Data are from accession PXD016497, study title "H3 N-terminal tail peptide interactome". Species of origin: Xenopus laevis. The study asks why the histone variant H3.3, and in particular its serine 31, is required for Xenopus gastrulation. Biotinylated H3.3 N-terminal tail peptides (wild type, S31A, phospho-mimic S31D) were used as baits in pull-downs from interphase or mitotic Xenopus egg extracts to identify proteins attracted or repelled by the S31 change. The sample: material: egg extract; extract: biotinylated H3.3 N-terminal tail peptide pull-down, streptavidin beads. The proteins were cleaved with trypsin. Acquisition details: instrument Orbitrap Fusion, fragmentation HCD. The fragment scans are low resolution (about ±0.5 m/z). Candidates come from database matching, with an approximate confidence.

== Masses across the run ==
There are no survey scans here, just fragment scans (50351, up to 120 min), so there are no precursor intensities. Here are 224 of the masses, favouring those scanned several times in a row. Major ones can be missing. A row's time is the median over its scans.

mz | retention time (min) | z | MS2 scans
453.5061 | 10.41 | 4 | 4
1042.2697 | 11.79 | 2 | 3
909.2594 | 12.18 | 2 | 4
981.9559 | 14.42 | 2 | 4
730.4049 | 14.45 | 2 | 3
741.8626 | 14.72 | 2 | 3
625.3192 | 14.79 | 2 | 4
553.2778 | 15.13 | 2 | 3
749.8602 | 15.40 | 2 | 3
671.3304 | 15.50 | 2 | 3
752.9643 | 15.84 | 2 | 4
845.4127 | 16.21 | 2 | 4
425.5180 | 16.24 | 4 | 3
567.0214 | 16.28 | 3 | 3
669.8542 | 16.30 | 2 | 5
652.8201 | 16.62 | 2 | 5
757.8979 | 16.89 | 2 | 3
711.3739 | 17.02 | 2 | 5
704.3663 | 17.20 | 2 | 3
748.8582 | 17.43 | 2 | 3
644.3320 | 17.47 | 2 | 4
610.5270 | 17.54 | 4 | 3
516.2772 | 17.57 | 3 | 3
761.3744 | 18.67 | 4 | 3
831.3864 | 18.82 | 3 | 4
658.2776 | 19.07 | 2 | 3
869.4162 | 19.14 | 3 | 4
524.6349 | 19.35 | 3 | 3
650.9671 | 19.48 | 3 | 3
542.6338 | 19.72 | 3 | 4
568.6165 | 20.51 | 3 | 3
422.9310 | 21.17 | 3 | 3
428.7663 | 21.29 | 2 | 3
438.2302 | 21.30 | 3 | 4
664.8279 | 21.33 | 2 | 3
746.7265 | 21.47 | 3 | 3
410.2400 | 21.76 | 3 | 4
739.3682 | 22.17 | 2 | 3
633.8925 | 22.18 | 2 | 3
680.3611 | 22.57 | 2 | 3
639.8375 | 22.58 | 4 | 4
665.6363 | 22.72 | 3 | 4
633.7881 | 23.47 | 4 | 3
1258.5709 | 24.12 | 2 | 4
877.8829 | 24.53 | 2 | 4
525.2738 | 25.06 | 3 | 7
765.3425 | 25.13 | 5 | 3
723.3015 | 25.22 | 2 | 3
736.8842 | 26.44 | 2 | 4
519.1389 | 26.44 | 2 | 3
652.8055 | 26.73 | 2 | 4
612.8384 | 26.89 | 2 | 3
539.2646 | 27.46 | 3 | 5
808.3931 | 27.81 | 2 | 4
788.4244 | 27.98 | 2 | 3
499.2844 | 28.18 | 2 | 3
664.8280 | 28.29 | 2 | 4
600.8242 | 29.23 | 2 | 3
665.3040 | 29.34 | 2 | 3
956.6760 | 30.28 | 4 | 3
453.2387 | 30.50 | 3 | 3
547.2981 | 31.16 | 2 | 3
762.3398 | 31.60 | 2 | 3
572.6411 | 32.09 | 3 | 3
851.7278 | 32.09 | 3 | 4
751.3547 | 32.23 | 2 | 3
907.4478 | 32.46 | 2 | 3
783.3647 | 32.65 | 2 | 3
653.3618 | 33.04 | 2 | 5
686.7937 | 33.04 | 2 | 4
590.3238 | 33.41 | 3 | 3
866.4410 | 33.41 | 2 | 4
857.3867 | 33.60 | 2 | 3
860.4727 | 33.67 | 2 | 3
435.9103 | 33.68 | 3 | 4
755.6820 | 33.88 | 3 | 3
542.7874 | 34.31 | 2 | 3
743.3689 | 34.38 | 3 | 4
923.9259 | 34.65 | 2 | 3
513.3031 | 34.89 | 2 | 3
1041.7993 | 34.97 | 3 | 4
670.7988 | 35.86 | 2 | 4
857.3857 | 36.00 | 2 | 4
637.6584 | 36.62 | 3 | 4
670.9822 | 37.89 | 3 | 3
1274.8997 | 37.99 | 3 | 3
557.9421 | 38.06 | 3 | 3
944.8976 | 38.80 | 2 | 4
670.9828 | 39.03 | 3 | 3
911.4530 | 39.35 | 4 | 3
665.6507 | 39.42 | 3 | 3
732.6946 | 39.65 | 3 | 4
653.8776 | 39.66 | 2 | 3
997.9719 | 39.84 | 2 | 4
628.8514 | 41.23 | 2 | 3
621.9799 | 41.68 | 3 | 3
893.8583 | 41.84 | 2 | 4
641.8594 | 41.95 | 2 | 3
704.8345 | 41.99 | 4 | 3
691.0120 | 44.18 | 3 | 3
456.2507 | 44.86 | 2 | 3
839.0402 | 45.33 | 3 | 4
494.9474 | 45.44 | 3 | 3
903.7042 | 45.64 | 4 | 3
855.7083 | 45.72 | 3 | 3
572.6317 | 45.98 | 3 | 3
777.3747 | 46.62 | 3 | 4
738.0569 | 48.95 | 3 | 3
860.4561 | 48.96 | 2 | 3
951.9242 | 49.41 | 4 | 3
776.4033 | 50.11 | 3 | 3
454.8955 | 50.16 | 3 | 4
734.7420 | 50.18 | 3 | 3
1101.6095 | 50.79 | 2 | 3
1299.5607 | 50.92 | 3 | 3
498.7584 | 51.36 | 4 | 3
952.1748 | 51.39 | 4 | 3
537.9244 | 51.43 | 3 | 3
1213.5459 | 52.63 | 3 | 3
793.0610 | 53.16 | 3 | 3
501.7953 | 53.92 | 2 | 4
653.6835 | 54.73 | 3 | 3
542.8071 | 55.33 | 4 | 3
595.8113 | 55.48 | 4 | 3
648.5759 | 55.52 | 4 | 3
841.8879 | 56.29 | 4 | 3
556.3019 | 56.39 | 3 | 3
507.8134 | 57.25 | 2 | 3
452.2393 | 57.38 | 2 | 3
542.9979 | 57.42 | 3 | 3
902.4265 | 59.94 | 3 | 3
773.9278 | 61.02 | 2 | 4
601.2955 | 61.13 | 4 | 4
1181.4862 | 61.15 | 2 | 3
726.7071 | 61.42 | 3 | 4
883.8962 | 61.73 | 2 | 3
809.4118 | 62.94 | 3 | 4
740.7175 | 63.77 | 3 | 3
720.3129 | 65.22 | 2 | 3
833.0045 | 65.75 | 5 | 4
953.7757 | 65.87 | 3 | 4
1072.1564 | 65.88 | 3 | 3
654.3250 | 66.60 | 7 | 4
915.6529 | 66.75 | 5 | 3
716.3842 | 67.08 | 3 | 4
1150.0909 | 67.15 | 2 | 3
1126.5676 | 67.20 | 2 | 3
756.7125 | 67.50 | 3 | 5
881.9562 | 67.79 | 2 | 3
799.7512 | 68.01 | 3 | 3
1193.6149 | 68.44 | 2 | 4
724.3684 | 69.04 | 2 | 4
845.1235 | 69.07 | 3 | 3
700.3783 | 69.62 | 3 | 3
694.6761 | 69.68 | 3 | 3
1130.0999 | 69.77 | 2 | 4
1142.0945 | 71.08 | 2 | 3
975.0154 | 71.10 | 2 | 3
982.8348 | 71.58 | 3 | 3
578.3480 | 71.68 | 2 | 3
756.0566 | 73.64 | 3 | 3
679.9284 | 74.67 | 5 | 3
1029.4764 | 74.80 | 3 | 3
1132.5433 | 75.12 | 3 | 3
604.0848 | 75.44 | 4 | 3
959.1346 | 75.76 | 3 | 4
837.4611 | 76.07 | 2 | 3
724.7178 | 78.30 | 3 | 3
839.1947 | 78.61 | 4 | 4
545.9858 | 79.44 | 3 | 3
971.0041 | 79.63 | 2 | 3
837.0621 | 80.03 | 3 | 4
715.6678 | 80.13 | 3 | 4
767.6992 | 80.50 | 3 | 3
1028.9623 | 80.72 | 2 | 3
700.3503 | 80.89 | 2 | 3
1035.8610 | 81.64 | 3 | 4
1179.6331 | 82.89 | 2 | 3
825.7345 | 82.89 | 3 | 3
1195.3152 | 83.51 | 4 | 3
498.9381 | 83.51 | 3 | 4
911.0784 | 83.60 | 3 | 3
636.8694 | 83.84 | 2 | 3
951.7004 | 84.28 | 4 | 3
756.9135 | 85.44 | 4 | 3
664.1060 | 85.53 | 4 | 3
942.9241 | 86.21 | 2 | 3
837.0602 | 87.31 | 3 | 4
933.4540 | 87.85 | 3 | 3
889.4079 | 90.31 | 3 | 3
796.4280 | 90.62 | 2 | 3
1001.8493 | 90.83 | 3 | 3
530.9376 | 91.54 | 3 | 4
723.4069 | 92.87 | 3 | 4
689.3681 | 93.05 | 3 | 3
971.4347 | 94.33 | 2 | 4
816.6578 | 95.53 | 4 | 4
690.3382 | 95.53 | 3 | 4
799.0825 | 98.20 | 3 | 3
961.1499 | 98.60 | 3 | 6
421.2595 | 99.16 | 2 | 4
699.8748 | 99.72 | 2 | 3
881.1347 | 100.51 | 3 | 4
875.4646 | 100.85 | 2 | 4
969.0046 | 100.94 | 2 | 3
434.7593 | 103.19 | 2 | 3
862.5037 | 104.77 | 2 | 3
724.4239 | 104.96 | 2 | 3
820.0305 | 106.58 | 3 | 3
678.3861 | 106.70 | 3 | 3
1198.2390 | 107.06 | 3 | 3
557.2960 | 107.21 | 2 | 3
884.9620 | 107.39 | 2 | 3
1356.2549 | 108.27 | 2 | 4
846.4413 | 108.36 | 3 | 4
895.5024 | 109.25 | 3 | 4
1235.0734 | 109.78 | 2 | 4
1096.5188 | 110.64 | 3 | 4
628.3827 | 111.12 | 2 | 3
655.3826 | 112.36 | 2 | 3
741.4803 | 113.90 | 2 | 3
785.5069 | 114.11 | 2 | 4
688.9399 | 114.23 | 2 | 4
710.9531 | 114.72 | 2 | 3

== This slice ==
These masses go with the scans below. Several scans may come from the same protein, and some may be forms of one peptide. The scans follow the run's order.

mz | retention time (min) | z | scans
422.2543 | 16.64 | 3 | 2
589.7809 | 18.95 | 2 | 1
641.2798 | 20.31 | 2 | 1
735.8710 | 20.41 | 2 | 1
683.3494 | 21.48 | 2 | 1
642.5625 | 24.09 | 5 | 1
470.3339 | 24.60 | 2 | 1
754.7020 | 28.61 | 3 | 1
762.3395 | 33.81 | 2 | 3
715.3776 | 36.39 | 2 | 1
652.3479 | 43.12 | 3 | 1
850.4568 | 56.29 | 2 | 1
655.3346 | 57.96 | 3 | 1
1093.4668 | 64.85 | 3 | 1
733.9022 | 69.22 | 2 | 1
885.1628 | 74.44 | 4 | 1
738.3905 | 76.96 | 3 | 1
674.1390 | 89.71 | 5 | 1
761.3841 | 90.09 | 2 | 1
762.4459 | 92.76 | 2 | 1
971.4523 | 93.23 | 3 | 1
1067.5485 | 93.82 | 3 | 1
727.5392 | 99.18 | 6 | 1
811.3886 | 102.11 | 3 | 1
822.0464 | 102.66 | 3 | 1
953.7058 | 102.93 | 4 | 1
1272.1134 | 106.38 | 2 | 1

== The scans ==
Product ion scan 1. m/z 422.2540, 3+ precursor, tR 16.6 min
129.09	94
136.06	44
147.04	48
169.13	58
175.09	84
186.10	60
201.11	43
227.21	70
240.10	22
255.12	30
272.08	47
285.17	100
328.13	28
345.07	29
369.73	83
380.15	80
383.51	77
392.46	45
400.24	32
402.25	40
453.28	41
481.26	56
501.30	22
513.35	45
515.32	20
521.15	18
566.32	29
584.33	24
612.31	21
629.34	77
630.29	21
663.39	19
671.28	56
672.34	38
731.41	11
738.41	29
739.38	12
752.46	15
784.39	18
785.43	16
Matched peaks: a1 (129.09) | y1 (175.09) | y2 (272.08) | b2 (285.17) | y3 (400.24) | b4 (481.26) | y4 (513.35) | y5 (584.33) | b6-H2O (663.39) | y6 (671.28) | b7 (752.46) | y7 (784.39)
Best hit: RQPVLSALQPR
Confidence: firm
Protein: Protein LSM14 homolog A-A (lsm14a-a, A0A8M2)

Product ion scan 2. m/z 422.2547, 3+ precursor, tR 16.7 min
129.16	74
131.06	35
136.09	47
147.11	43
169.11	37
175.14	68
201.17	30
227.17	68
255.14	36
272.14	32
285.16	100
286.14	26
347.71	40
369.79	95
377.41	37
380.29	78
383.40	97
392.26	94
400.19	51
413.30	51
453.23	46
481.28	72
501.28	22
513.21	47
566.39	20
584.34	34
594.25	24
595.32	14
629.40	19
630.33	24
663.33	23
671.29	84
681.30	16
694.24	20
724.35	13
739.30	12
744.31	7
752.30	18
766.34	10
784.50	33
Same precursor as scan 1 and at about the same time. Shared peaks include scan 1's b7, y1, y2, y3, y4, y5, y6 and y7.
Matched peaks: a1 (129.16) | y1 (175.14) | y2 (272.14) | b2 (285.16) | y3 (400.19) | b4 (481.28) | y4 (513.21) | y5 (584.34) | b5 (594.25) | b6-H2O (663.33) | y6 (671.29) | b6 (681.30) | b7 (752.30) | y7 (784.50)
Best hit: RQPVLSALQPR
Confidence: firm
Protein: Protein LSM14 homolog A-A (lsm14a-a, A0A8M2)

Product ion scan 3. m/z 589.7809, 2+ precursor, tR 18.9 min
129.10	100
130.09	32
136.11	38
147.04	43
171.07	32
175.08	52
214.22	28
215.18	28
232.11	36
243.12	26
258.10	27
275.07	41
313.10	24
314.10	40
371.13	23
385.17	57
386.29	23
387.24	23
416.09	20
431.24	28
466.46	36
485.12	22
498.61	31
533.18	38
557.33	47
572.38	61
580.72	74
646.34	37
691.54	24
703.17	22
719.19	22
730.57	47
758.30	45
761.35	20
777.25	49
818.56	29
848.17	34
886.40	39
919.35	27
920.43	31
Matched peaks: y1 (147.04) | a2 (232.11) | b2-NH3 (243.12) | y2-NH3 (258.10) | y2 (275.07) | b3-H2O (313.10) | b3-NH3 (314.10) | y4 or b5 (533.18) | prec-H2O++ (580.72) | y5 (646.34) | y6 (777.25) | y7 (848.17) | y8 (919.35)
Best hit: QMAAMLEEQK
Confidence: firm
Protein: peptidylprolyl isomerase (fkbp15.L, A0A8J0THH7)

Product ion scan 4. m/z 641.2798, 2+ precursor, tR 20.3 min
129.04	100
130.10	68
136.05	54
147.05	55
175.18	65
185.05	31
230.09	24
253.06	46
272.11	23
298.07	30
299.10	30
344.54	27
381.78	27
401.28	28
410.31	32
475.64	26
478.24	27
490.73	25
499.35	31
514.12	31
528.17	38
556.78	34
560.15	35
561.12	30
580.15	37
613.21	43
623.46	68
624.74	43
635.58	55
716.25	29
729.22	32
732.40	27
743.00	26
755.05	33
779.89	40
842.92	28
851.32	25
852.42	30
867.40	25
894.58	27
Matched peaks: no ion series assigned
Best hit: no confident match

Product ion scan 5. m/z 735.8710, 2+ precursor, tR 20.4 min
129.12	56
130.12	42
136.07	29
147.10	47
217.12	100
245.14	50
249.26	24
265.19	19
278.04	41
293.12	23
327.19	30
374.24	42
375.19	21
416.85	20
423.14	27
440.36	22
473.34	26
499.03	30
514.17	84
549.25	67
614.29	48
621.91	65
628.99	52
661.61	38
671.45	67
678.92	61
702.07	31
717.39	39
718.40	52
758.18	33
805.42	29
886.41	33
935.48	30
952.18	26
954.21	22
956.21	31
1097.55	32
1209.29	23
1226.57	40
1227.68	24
Matched peaks: y1-H2O (129.12) | imm. Y (136.07) | y1 (147.10) | a2 (217.12) | b2 (245.14) | y2 (278.04) | b3 (374.24) | y5 (549.25) | y10++ (614.29) | y7 (805.42) | y9 (1097.55) | y10 (1226.57) | y10 isotope (1227.68)
Best hit: MLEYEKQVATMK
Confidence: firm
Protein: ATP-binding cassette sub-family F member 1 (abcf1.L, Q66J73)

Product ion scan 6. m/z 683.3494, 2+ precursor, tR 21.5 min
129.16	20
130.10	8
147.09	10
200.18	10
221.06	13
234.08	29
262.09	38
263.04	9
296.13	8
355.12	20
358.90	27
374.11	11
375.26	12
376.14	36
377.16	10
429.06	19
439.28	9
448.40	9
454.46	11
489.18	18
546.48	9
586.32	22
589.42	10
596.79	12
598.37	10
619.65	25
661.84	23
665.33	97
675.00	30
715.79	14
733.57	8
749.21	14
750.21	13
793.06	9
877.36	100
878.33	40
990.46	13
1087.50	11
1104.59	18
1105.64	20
Matched peaks: y1 (147.09) | a2 (234.08) | b2 (262.09) | y3 (374.11) | b3 (376.14) | b3 isotope (377.16) | y7++ (439.28) | y4 or b4 (489.18) | b5 (586.32) | b6 (749.21) | y7 (877.36) | y7 isotope (878.33) | y8 (990.46) | y9-NH3 (1087.50) | y9 (1104.59)
Best hit: NFNLPYQDARK
Confidence: firm
Protein: ATP-binding cassette sub-family F member 1 (abcf1.L, Q66J73)

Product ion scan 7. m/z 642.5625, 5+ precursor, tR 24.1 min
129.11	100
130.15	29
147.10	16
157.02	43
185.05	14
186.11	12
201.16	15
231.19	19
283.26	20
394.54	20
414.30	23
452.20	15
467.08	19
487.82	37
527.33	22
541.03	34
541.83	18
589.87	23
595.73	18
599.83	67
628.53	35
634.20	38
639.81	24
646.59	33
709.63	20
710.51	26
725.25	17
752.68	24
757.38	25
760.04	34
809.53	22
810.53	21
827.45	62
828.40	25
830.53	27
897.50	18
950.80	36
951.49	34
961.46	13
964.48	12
Matched peaks: no ion series assigned
Best hit: unassigned

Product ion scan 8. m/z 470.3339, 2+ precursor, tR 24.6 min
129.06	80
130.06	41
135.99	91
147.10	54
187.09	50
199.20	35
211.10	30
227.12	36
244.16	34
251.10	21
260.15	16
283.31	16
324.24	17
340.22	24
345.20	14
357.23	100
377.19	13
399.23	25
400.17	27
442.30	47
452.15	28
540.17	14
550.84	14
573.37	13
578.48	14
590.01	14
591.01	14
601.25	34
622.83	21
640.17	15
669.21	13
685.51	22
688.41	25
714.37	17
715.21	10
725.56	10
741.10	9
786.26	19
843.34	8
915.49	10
Matched peaks: no ion series assigned
Best hit: unknown

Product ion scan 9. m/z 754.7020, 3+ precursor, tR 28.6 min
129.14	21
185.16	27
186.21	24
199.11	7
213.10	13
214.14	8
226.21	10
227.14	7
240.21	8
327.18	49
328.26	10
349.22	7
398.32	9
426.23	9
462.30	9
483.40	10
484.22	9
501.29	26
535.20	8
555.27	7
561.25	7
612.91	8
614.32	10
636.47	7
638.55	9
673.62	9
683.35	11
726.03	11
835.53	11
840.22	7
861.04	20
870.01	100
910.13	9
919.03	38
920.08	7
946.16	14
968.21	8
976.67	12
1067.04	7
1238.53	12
Matched peaks: y1-H2O (129.14) | a2 (185.16) | b2 (213.10) | b3 (327.18) | a4 (398.32) | b4 (426.23) | y4 (501.29) | b10++ (555.27) | y15+++ (612.91) | y5 (614.32) | b11++ (638.55) | b18-H3PO4+++ (673.62) | y15-H3PO4++ or y14++ (870.01) | y15-H2O++ (910.13) | y15++ (919.03) | y17-H3PO4++ (976.67)
Best hit: VINVPEEKAQS[+79.9663]EEDIPKEK
Confidence: fair
Protein: ATP-binding cassette sub-family F member 1 (abcf1.L, Q66J73), if the peptide is right

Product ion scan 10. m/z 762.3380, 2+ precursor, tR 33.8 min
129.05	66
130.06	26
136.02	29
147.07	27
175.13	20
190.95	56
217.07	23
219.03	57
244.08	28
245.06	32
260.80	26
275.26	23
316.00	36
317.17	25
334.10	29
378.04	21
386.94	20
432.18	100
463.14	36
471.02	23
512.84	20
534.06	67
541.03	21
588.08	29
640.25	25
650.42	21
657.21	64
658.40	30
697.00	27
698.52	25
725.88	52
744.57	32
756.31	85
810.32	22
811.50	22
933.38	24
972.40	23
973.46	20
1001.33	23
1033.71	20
Matched peaks: no ion series assigned
Best hit: not identified

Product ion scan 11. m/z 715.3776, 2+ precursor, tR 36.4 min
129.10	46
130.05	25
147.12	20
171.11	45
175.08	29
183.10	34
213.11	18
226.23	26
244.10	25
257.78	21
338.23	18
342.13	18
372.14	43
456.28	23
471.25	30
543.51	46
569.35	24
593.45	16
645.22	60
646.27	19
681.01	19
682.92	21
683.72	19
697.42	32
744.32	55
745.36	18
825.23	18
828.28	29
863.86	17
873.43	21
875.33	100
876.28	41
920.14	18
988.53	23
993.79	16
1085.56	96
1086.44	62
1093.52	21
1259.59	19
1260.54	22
Matched peaks: b2 (171.11) | y1 (175.08) | y10++ (543.51) | y6 (645.22) | y6 isotope (646.27) | y7 (744.32) | y7 isotope (745.36) | y8 (875.33) | y8 isotope (876.28) | y9 (988.53) | y10 (1085.56) | y10 isotope (1086.44) | y12 (1259.59)
Best hit: VASSPIMVSNPATR
Confidence: firm
Protein: Host cell factor 1 (hcfc1.S, Q640G9)

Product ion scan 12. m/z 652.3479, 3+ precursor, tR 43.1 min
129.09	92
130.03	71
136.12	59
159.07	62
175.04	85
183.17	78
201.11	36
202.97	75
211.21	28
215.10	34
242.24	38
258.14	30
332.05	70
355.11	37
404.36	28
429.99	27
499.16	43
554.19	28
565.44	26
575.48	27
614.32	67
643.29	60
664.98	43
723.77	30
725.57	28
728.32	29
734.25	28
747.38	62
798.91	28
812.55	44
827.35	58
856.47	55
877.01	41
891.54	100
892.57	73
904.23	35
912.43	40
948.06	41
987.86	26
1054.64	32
Matched peaks: y1-H2O (129.09) | a2 (175.04) | b2 (202.97) | y2-H2O (258.14) | b3 (332.05) | y3 (404.36) | y10-H2O++ (554.19) | y5 (614.32) | y14++ (812.55) | y15++ (877.01) | y16++ (912.43) | y9 (1054.64)
Best hit: MAELQEQAAQLQPLKEK
Confidence: good
Protein: peptidylprolyl isomerase (fkbp15.L, A0A8J0THH7)

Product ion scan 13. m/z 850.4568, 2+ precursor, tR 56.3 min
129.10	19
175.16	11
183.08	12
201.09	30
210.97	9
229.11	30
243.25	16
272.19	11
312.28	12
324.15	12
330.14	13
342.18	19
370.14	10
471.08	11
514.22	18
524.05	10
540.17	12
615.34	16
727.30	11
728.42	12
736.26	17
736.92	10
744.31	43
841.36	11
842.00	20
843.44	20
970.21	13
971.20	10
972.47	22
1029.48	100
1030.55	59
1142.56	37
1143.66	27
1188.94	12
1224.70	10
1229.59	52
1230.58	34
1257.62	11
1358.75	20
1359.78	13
Matched peaks: y1 (175.16) | a2 (201.09) | b2-H2O (210.97) | b2 (229.11) | y2 (272.19) | b3-H2O (324.15) | b3 (342.18) | b4 (471.08) | y4 (514.22) | b5-H2O (540.17) | y11++ (615.34) | y6-NH3 or y13-H2O++ (727.30) | b7 (728.42) | y13++ (736.26) | y6 (744.31) | prec-H2O++ (841.36) | y7 (843.44) | y8 (972.47) | y9 (1029.48) | y9 isotope (1030.55) | y10 (1142.56) | y10 isotope (1143.66) | y11 (1229.59) | y11 isotope (1230.58) | y12 (1358.75) | y12 isotope (1359.78)
Best hit: EVLESLGEVMVNKPR
Confidence: firm
Protein: ATP-binding cassette sub-family F member 1 (abcf1.L, Q66J73)

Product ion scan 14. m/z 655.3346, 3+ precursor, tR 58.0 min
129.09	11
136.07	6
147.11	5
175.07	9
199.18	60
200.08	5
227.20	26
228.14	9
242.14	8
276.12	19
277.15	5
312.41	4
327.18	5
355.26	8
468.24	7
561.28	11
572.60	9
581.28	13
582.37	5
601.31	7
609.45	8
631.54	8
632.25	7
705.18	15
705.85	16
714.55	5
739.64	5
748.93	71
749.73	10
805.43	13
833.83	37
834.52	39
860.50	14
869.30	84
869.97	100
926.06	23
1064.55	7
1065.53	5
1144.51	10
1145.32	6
Matched peaks: y1 (175.07) | a2 (199.18) | b2 (227.20) | y2 (276.12) | a4 (327.18) | b4 (355.26) | y4 (561.28) | y9++ or b11++ (581.28) | y10++ (631.54) | y11++ (705.18) | y12++ (748.93) | y13++ (805.43) | y14++ (833.83) | y15-H2O++ (860.50) | y15++ (869.30) | y16++ (926.06) | y8 (1064.55) | y8 isotope (1065.53) | y9-NH3 (1144.51) | y9-NH3 isotope (1145.32)
Best hit: ILAGLSFTPEMQDRETR
Confidence: firm
Protein: ATP-binding cassette sub-family F member 1 (abcf1.L, Q66J73)

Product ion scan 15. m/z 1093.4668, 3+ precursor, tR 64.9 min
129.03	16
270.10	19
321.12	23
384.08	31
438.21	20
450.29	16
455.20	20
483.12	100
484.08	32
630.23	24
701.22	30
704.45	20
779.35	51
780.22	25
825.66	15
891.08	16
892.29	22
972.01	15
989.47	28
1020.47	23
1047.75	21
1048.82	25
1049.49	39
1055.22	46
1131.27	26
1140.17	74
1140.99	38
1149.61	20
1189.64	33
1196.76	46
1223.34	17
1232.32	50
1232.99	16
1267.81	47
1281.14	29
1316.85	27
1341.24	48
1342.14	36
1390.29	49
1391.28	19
Matched peaks: y1-H2O (129.03) | b3-NH3 (270.10) | y3 (321.12) | b4-NH3 (384.08) | y4 (450.29) | b5-NH3 (483.12) | b5-NH3 isotope (484.08) | b6-NH3 (630.23) | b14-H3PO4++ or b7-NH3 (701.22) | y12++ (704.45) | y7 (779.35) | y7 isotope (780.22) | y15++ (891.08) | y8 (892.29) | y17-H3PO4++ (989.47) | y9 (1020.47) | y20-H3PO4++ (1140.17) | y10 (1149.61) | y21-H3PO4++ (1196.76) | y22-H3PO4++ (1232.32) | y23-H3PO4++ (1267.81) | y22++ (1281.14) | y23++ (1316.85) | y24-H3PO4++ (1341.24) | y24++ (1390.29)
Best hit: QGTNVFAALGEDQS[+79.9663]DEEEEEQISNKESSK
Confidence: fair
Protein: ATP-binding cassette sub-family F member 1 (abcf1.L, Q66J73), if the peptide is right

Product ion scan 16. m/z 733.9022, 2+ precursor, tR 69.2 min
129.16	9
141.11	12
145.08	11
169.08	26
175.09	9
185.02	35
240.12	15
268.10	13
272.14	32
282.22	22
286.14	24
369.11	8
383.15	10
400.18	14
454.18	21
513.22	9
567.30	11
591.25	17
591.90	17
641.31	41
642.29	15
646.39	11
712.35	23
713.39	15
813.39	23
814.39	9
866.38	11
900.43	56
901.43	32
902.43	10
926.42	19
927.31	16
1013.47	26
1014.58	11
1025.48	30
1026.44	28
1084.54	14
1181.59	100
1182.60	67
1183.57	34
Matched peaks: y1 (175.09) | b2 (185.02) | b3-H2O (268.10) | y2 (272.14) | b3 (286.14) | b4 (383.15) | y3 (400.18) | b5 (454.18) | y4 (513.22) | b6 (567.30) | y12++ (591.25) | y6 (641.31) | y6 isotope (642.29) | y7 (712.35) | y8 (813.39) | y8 isotope (814.39) | y9 (900.43) | y9 isotope (901.43) | a11 (926.42) | y10 (1013.47) | y10 isotope (1014.58) | y11 (1084.54) | y12 (1181.59) | y12 isotope (1182.60)
Best hit: [+42.0106]-AATPALSTAGALQPR
Confidence: firm
Protein: Host cell factor 1 (hcfc1.S, Q640G9)

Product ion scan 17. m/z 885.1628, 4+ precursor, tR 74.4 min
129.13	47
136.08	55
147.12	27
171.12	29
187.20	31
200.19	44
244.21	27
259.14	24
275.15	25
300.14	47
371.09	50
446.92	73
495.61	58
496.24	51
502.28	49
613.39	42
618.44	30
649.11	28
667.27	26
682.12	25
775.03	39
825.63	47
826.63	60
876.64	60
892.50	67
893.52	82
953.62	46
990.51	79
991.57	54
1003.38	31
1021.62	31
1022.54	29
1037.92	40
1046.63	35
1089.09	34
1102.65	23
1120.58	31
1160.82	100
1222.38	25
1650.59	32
Matched peaks: y1-H2O (129.13) | imm. Y (136.08) | y1 (147.12) | a2 (171.12) | y4++ (259.14) | y2 (275.15) | b4 (371.09) | y5 (613.39) | b6 (649.11) | y11++ (667.27) | b14++ (775.03) | y8-H3PO4 or y23+++ (892.50) | y7 (893.52) | b17++ (953.62) | y8 (990.51) | y8 isotope (991.57) | y9-H3PO4 (1021.62) | b19++ (1046.63) | y9-NH3 or b20++ (1102.65) | y10-H3PO4 (1120.58) | b21++ (1160.82)
Best hit: PTGDYDSKPSWADQVEEEGIDVEPLS[+79.9663]PQIKK
Confidence: firm
Protein: Eukaryotic translation initiation factor 3 subunit G-B (eif3g-b, Q641B2)

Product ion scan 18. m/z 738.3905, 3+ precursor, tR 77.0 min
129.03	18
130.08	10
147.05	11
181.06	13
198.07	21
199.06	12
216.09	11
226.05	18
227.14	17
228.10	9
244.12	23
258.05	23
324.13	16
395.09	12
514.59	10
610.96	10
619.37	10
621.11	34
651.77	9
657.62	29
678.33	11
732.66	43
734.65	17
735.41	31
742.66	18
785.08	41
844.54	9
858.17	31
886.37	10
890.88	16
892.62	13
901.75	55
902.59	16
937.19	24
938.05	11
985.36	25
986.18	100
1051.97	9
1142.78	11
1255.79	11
Matched peaks: y1-H2O (129.03) | y1 (147.05) | a2 or y4++ (216.09) | b2-H2O (226.05) | b2 (244.12) | b3-NH3 (324.13) | b4-NH3 (395.09) | y11++ (621.11) | y18+++ (657.62) | y12++ (678.33) | prec-H2O+++ (732.66) | y13++ (735.41) | y15++ (858.17) | y8 (886.37) | y16++ (901.75) | y17++ (937.19) | y18++ (985.36)
Best hit: QDPASFVLDTPREVINGNIK
Confidence: good
Protein: Eukaryotic translation initiation factor 3 subunit G-B (eif3g-b, Q641B2)

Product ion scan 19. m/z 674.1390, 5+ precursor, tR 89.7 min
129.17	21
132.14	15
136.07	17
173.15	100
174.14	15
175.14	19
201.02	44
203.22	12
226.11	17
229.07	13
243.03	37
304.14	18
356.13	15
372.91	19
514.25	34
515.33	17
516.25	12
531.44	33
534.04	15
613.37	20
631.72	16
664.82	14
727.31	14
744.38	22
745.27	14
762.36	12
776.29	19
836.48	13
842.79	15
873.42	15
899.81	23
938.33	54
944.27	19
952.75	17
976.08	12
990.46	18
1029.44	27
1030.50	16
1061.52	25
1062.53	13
Compared with scan 13, this peptide measures about 1666.76 Da heavier. Recurring here: scan 13's y1, y4, y6 and y9.
Matched peaks: imm. Y (136.07) | a2 (173.15) | y1 (175.14) | b2 (201.02) | y6++ (372.91) | y4 (514.25) | y5 (613.37) | y6-NH3 (727.31) | y6 (744.38) | b9 (990.46) | y9 (1029.44) | y9 isotope (1030.50)
Best hit: TVNQIDGDFDDYKREVLESLGEVMVNKPR
Confidence: good
Protein: ATP-binding cassette sub-family F member 1 (abcf1.L, Q66J73)

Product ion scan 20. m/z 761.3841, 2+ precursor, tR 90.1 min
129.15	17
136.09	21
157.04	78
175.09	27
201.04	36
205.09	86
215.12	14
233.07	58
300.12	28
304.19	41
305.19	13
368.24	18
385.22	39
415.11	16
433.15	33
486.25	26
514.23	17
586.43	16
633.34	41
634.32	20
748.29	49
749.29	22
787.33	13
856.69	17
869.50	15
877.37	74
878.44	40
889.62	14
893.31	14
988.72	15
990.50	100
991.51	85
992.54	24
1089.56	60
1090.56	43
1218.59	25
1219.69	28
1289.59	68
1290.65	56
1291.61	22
Matched peaks: y1-H2O (157.04) | y1 (175.09) | a2 (205.09) | b2-H2O (215.12) | b2 (233.07) | b3 (304.19) | y3-NH3 (368.24) | y3 (385.22) | b4-H2O (415.11) | b4 (433.15) | y4 (486.25) | b5-H2O (514.23) | y5 (633.34) | y5 isotope (634.32) | y6 (748.29) | y6 isotope (749.29) | y7 (877.37) | y7 isotope (878.44) | y8 (990.50) | y9 (1089.56) | y9 isotope (1090.56) | y10 (1218.59) | y11 (1289.59) | y11 isotope (1290.65)
Best hit: TMAEVLEDFTPIR
Confidence: firm
Protein: NADH dehydrogenase [ubiquinone] 1 subunit C2 (ndufc2.S, A3KMU9)

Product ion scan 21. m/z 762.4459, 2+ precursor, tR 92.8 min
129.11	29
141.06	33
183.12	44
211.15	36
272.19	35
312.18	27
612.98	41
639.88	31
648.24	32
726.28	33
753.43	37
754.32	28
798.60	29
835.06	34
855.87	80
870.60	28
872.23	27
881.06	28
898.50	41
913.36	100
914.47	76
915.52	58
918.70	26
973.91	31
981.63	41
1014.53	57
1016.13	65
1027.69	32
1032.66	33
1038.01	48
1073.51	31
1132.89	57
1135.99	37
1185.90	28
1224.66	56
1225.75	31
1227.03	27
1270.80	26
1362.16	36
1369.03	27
Matched peaks: y1-H2O (129.11) | a2 (272.19) | y11++ (612.98) | prec-H2O++ (753.43) | y7-H2O (798.60) | y8 (913.36) | y9 (1014.53) | y11 (1224.66) | y11 isotope (1225.75)
Best hit: LWPLTPQSLVEIK
Confidence: good
Protein: a variant or close relative of protein-arginine deiminase (padi2.S, Q7ZWR3)

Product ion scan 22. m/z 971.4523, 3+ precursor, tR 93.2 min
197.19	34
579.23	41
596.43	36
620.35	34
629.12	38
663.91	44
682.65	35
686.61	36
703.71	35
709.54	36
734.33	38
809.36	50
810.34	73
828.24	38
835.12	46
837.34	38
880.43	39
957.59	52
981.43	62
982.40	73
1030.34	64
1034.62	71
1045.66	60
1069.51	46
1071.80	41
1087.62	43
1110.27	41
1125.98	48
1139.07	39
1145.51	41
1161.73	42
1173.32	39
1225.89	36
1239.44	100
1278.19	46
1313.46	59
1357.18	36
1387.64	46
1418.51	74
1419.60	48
Matched peaks: y4 or b5 (579.23) | y10++ (620.35) | y6 (809.36) | b14++ (837.34) | y7 (880.43) | b16-H2O++ or y16++ (957.59) | y8 (981.43) | b9 (1069.51) | y10 (1239.44)
Best hit: IGFFNQQYADQLTM[+15.9949]EETATEYLQR
Confidence: good
Protein: ATP-binding cassette sub-family F member 1 (abcf1.L, Q66J73)

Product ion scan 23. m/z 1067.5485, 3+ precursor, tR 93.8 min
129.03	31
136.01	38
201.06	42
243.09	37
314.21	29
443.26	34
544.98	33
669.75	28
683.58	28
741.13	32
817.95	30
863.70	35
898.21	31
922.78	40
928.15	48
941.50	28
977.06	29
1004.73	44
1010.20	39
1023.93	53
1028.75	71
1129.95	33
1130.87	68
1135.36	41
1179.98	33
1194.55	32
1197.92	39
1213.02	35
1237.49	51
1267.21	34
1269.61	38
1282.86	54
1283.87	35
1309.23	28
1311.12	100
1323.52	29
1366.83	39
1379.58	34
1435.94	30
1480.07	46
Matched peaks: imm. Y (136.01) | b2 (243.09) | b3 (314.21) | b4 (443.26) | y12++ (741.13) | y8 (1028.75) | y19++ (1129.95) | y20++ (1194.55) | y10 (1269.61) | y22++ (1323.52) | y11 (1366.83) | y23++ (1379.58) | y25++ (1480.07)
Best hit: NQAEIEQEMAALQYTNPQLLEQLKIER
Confidence: good
Protein: pre-mRNA 3' end processing protein WDR33 (wdr33.L, A0A1L8GAN7)

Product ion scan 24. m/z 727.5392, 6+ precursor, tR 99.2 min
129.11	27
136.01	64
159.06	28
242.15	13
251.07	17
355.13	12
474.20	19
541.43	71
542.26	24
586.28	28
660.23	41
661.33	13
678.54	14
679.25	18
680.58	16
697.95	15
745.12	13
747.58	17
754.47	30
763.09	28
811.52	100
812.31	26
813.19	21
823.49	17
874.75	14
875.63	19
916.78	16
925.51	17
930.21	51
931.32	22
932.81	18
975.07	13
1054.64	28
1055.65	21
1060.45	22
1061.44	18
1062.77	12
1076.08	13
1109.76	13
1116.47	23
Matched peaks: y1-H2O (129.11) | imm. Y (136.01) | imm. W (159.06) | b2 (251.07) | y5 (586.28) | y14++ (763.09) | y15++ (811.52) | b14++ (874.75) | b15++ (925.51) | b8 or b17++ (1054.64) | y9 (1060.45) | y9 isotope (1061.44)
Best hit: LHEDFIWLHDSLIETEEYAGLIIPPAPAKPDFDGPREK selected as M+1
Confidence: tentative
Protein: Sorting nexin (snx5.S, A0A1L8G1U3), if the peptide is right

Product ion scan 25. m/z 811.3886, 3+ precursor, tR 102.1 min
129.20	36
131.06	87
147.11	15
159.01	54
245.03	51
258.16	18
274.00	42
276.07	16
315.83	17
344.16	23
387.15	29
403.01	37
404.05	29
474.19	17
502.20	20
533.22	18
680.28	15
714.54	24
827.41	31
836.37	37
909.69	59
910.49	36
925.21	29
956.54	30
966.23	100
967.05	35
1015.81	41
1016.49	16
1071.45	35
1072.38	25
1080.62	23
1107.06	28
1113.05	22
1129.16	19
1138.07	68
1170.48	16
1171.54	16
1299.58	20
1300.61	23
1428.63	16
Matched peaks: a2 (131.06) | y1 (147.11) | b2 (159.01) | y2-H2O (258.16) | b3 (274.00) | y2 (276.07) | y3-NH3 (387.15) | b4 (403.01) | a5 (474.19) | b5 (502.20) | y4 (533.22) | y5 (680.28) | y11++ (714.54) | y6 (827.41) | y14++ (836.37) | y15++ (909.69) | y7 (956.54) | y16++ (966.23) | y17++ (1015.81) | y8 (1071.45) | y8 isotope (1072.38) | y9 (1170.48) | y10 (1299.58)
Best hit: SADEVLFSGVKEVDEFFEQEK
Confidence: firm
Protein: Sorting nexin (snx5.S, A0A1L8G1U3)

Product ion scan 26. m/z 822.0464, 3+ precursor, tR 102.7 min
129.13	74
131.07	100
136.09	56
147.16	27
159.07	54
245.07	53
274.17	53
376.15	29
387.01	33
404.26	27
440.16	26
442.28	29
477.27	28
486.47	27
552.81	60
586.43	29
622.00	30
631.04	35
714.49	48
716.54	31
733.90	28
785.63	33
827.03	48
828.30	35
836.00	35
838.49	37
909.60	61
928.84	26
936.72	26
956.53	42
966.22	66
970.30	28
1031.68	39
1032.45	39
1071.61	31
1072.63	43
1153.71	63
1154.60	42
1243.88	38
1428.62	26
Matched peaks: y1-H2O (129.13) | a2 (131.07) | y1 (147.16) | b2 (159.07) | b3 (274.17) | y3 (404.26) | y11++ (714.49) | y14++ (836.00) | y15++ (909.60) | y7 (956.53) | y16++ (966.22) | y17++ (1031.68) | y8 (1071.61) | y19++ (1153.71)
Best hit: SADEMLFSGVKEVDEFFEQEK
Confidence: firm
Protein: a variant or close relative of Sorting nexin (snx5.S, A0A1L8G1U3)

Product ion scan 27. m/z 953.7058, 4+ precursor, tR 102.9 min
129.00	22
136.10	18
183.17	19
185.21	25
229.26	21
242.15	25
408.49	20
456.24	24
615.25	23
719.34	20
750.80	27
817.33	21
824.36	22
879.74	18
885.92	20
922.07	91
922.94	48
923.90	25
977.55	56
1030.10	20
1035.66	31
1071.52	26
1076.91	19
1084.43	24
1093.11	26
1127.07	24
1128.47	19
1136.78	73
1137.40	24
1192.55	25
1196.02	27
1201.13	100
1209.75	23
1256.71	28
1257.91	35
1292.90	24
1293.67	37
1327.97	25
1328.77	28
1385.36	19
Matched peaks: y1-H2O (129.00) | imm. Y (136.10) | b2 or b4++ (229.26) | y7 (817.33) | y24+++ (885.92) | y18++ (1035.66) | y19++ (1093.11) | y20++ (1136.78) | y23++ (1292.90) | y24++ (1327.97)
Best hit: IDPMSEAAQTLAALQSDVQPVGHDYVEEVRNDEGK
Confidence: good
Protein: Zinc finger RNA-binding protein (zfr, Q6GPM1)

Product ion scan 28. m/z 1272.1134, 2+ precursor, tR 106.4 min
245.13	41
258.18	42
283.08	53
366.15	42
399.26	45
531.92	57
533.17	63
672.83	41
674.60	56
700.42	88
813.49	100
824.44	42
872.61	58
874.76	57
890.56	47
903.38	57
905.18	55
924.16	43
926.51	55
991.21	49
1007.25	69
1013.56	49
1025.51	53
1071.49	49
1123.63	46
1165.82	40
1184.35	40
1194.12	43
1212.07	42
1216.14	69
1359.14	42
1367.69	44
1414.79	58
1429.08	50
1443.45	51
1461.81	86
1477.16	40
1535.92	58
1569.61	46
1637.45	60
Matched peaks: b3 (366.15) | y6 (700.42) | y7 (813.49) | b8-H2O (903.38)
Best hit: MAYIVDLDDEYADTDIPTTLIR
Confidence: tentative
Protein: IK cytokine L homeolog isoform X1 (ik.L, A0A1L8GX20), if the peptide is right

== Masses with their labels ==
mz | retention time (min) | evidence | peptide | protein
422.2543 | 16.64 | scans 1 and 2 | RQPVLSALQPR | lsm14a-a
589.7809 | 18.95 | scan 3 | QMAAMLEEQK | fkbp15.L
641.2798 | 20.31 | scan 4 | unassigned | -
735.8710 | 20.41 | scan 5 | MLEYEKQVATMK | abcf1.L
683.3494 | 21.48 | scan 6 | NFNLPYQDARK | abcf1.L
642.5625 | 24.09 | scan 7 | unassigned | -
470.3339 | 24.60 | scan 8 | unassigned | -
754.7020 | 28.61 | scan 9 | VINVPEEKAQS[+79.9663]EEDIPKEK (uncertain) | abcf1.L, if the peptide is right
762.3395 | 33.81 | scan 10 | unassigned | -
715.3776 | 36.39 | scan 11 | VASSPIMVSNPATR | hcfc1.S
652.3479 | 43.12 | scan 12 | MAELQEQAAQLQPLKEK | fkbp15.L
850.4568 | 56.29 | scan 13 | EVLESLGEVMVNKPR | abcf1.L
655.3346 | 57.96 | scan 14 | ILAGLSFTPEMQDRETR | abcf1.L
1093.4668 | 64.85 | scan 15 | QGTNVFAALGEDQS[+79.9663]DEEEEEQISNKESSK (uncertain) | abcf1.L, if the peptide is right
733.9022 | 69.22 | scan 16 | [+42.0106]-AATPALSTAGALQPR | hcfc1.S
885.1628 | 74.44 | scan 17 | PTGDYDSKPSWADQVEEEGIDVEPLS[+79.9663]PQIKK | eif3g-b
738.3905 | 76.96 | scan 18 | QDPASFVLDTPREVINGNIK | eif3g-b
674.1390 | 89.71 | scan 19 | TVNQIDGDFDDYKREVLESLGEVMVNKPR | abcf1.L
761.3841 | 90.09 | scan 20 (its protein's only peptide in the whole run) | TMAEVLEDFTPIR | ndufc2.S (rests on one peptide)
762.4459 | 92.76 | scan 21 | LWPLTPQSLVEIK | a variant or close relative of padi2.S
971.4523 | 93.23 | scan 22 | IGFFNQQYADQLTM[+15.9949]EETATEYLQR | abcf1.L
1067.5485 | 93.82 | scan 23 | NQAEIEQEMAALQYTNPQLLEQLKIER | wdr33.L
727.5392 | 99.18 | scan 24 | LHEDFIWLHDSLIETEEYAGLIIPPAPAKPDFDGPREK selected as M+1 (only a guess) | snx5.S, if the peptide is right
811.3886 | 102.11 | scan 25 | SADEVLFSGVKEVDEFFEQEK | snx5.S
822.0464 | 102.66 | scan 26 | SADEMLFSGVKEVDEFFEQEK | a variant or close relative of snx5.S
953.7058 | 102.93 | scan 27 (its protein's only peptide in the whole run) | IDPMSEAAQTLAALQSDVQPVGHDYVEEVRNDEGK | zfr (rests on one peptide)
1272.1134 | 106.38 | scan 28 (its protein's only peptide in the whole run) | MAYIVDLDDEYADTDIPTTLIR (uncertain) | ik.L, if the peptide is right (rests on one peptide)

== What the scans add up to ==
- Scans 3 and 12: 2 peptides of peptidylprolyl isomerase (fkbp15.L, A0A8J0THH7). These scans cover residues 824-833 and 857-873 of its 1246 residues.
- Scans 5, 6, 13, 14, 19 and 22: 6 peptides of ATP-binding cassette sub-family F member 1 (abcf1.L, Q66J73). These scans cover residues 305-316, 475-491, 731-765 and 857-885 of its 888 residues. Scans 9 and 15 may belong here too.
- Scans 11 and 16: 2 peptides of Host cell factor 1 (hcfc1.S, Q640G9). These scans cover residues 2-16 and 591-604 of its 2101 residues.
- Scans 17 and 18: 2 peptides of Eukaryotic translation initiation factor 3 subunit G-B (eif3g-b, Q641B2). These scans cover residues 2-52 of its 308 residues.
- Scans 25 and 26: 2 peptides of Sorting nexin (snx5.S, A0A1L8G1U3) or of its close relatives. Scan 24 may belong here too.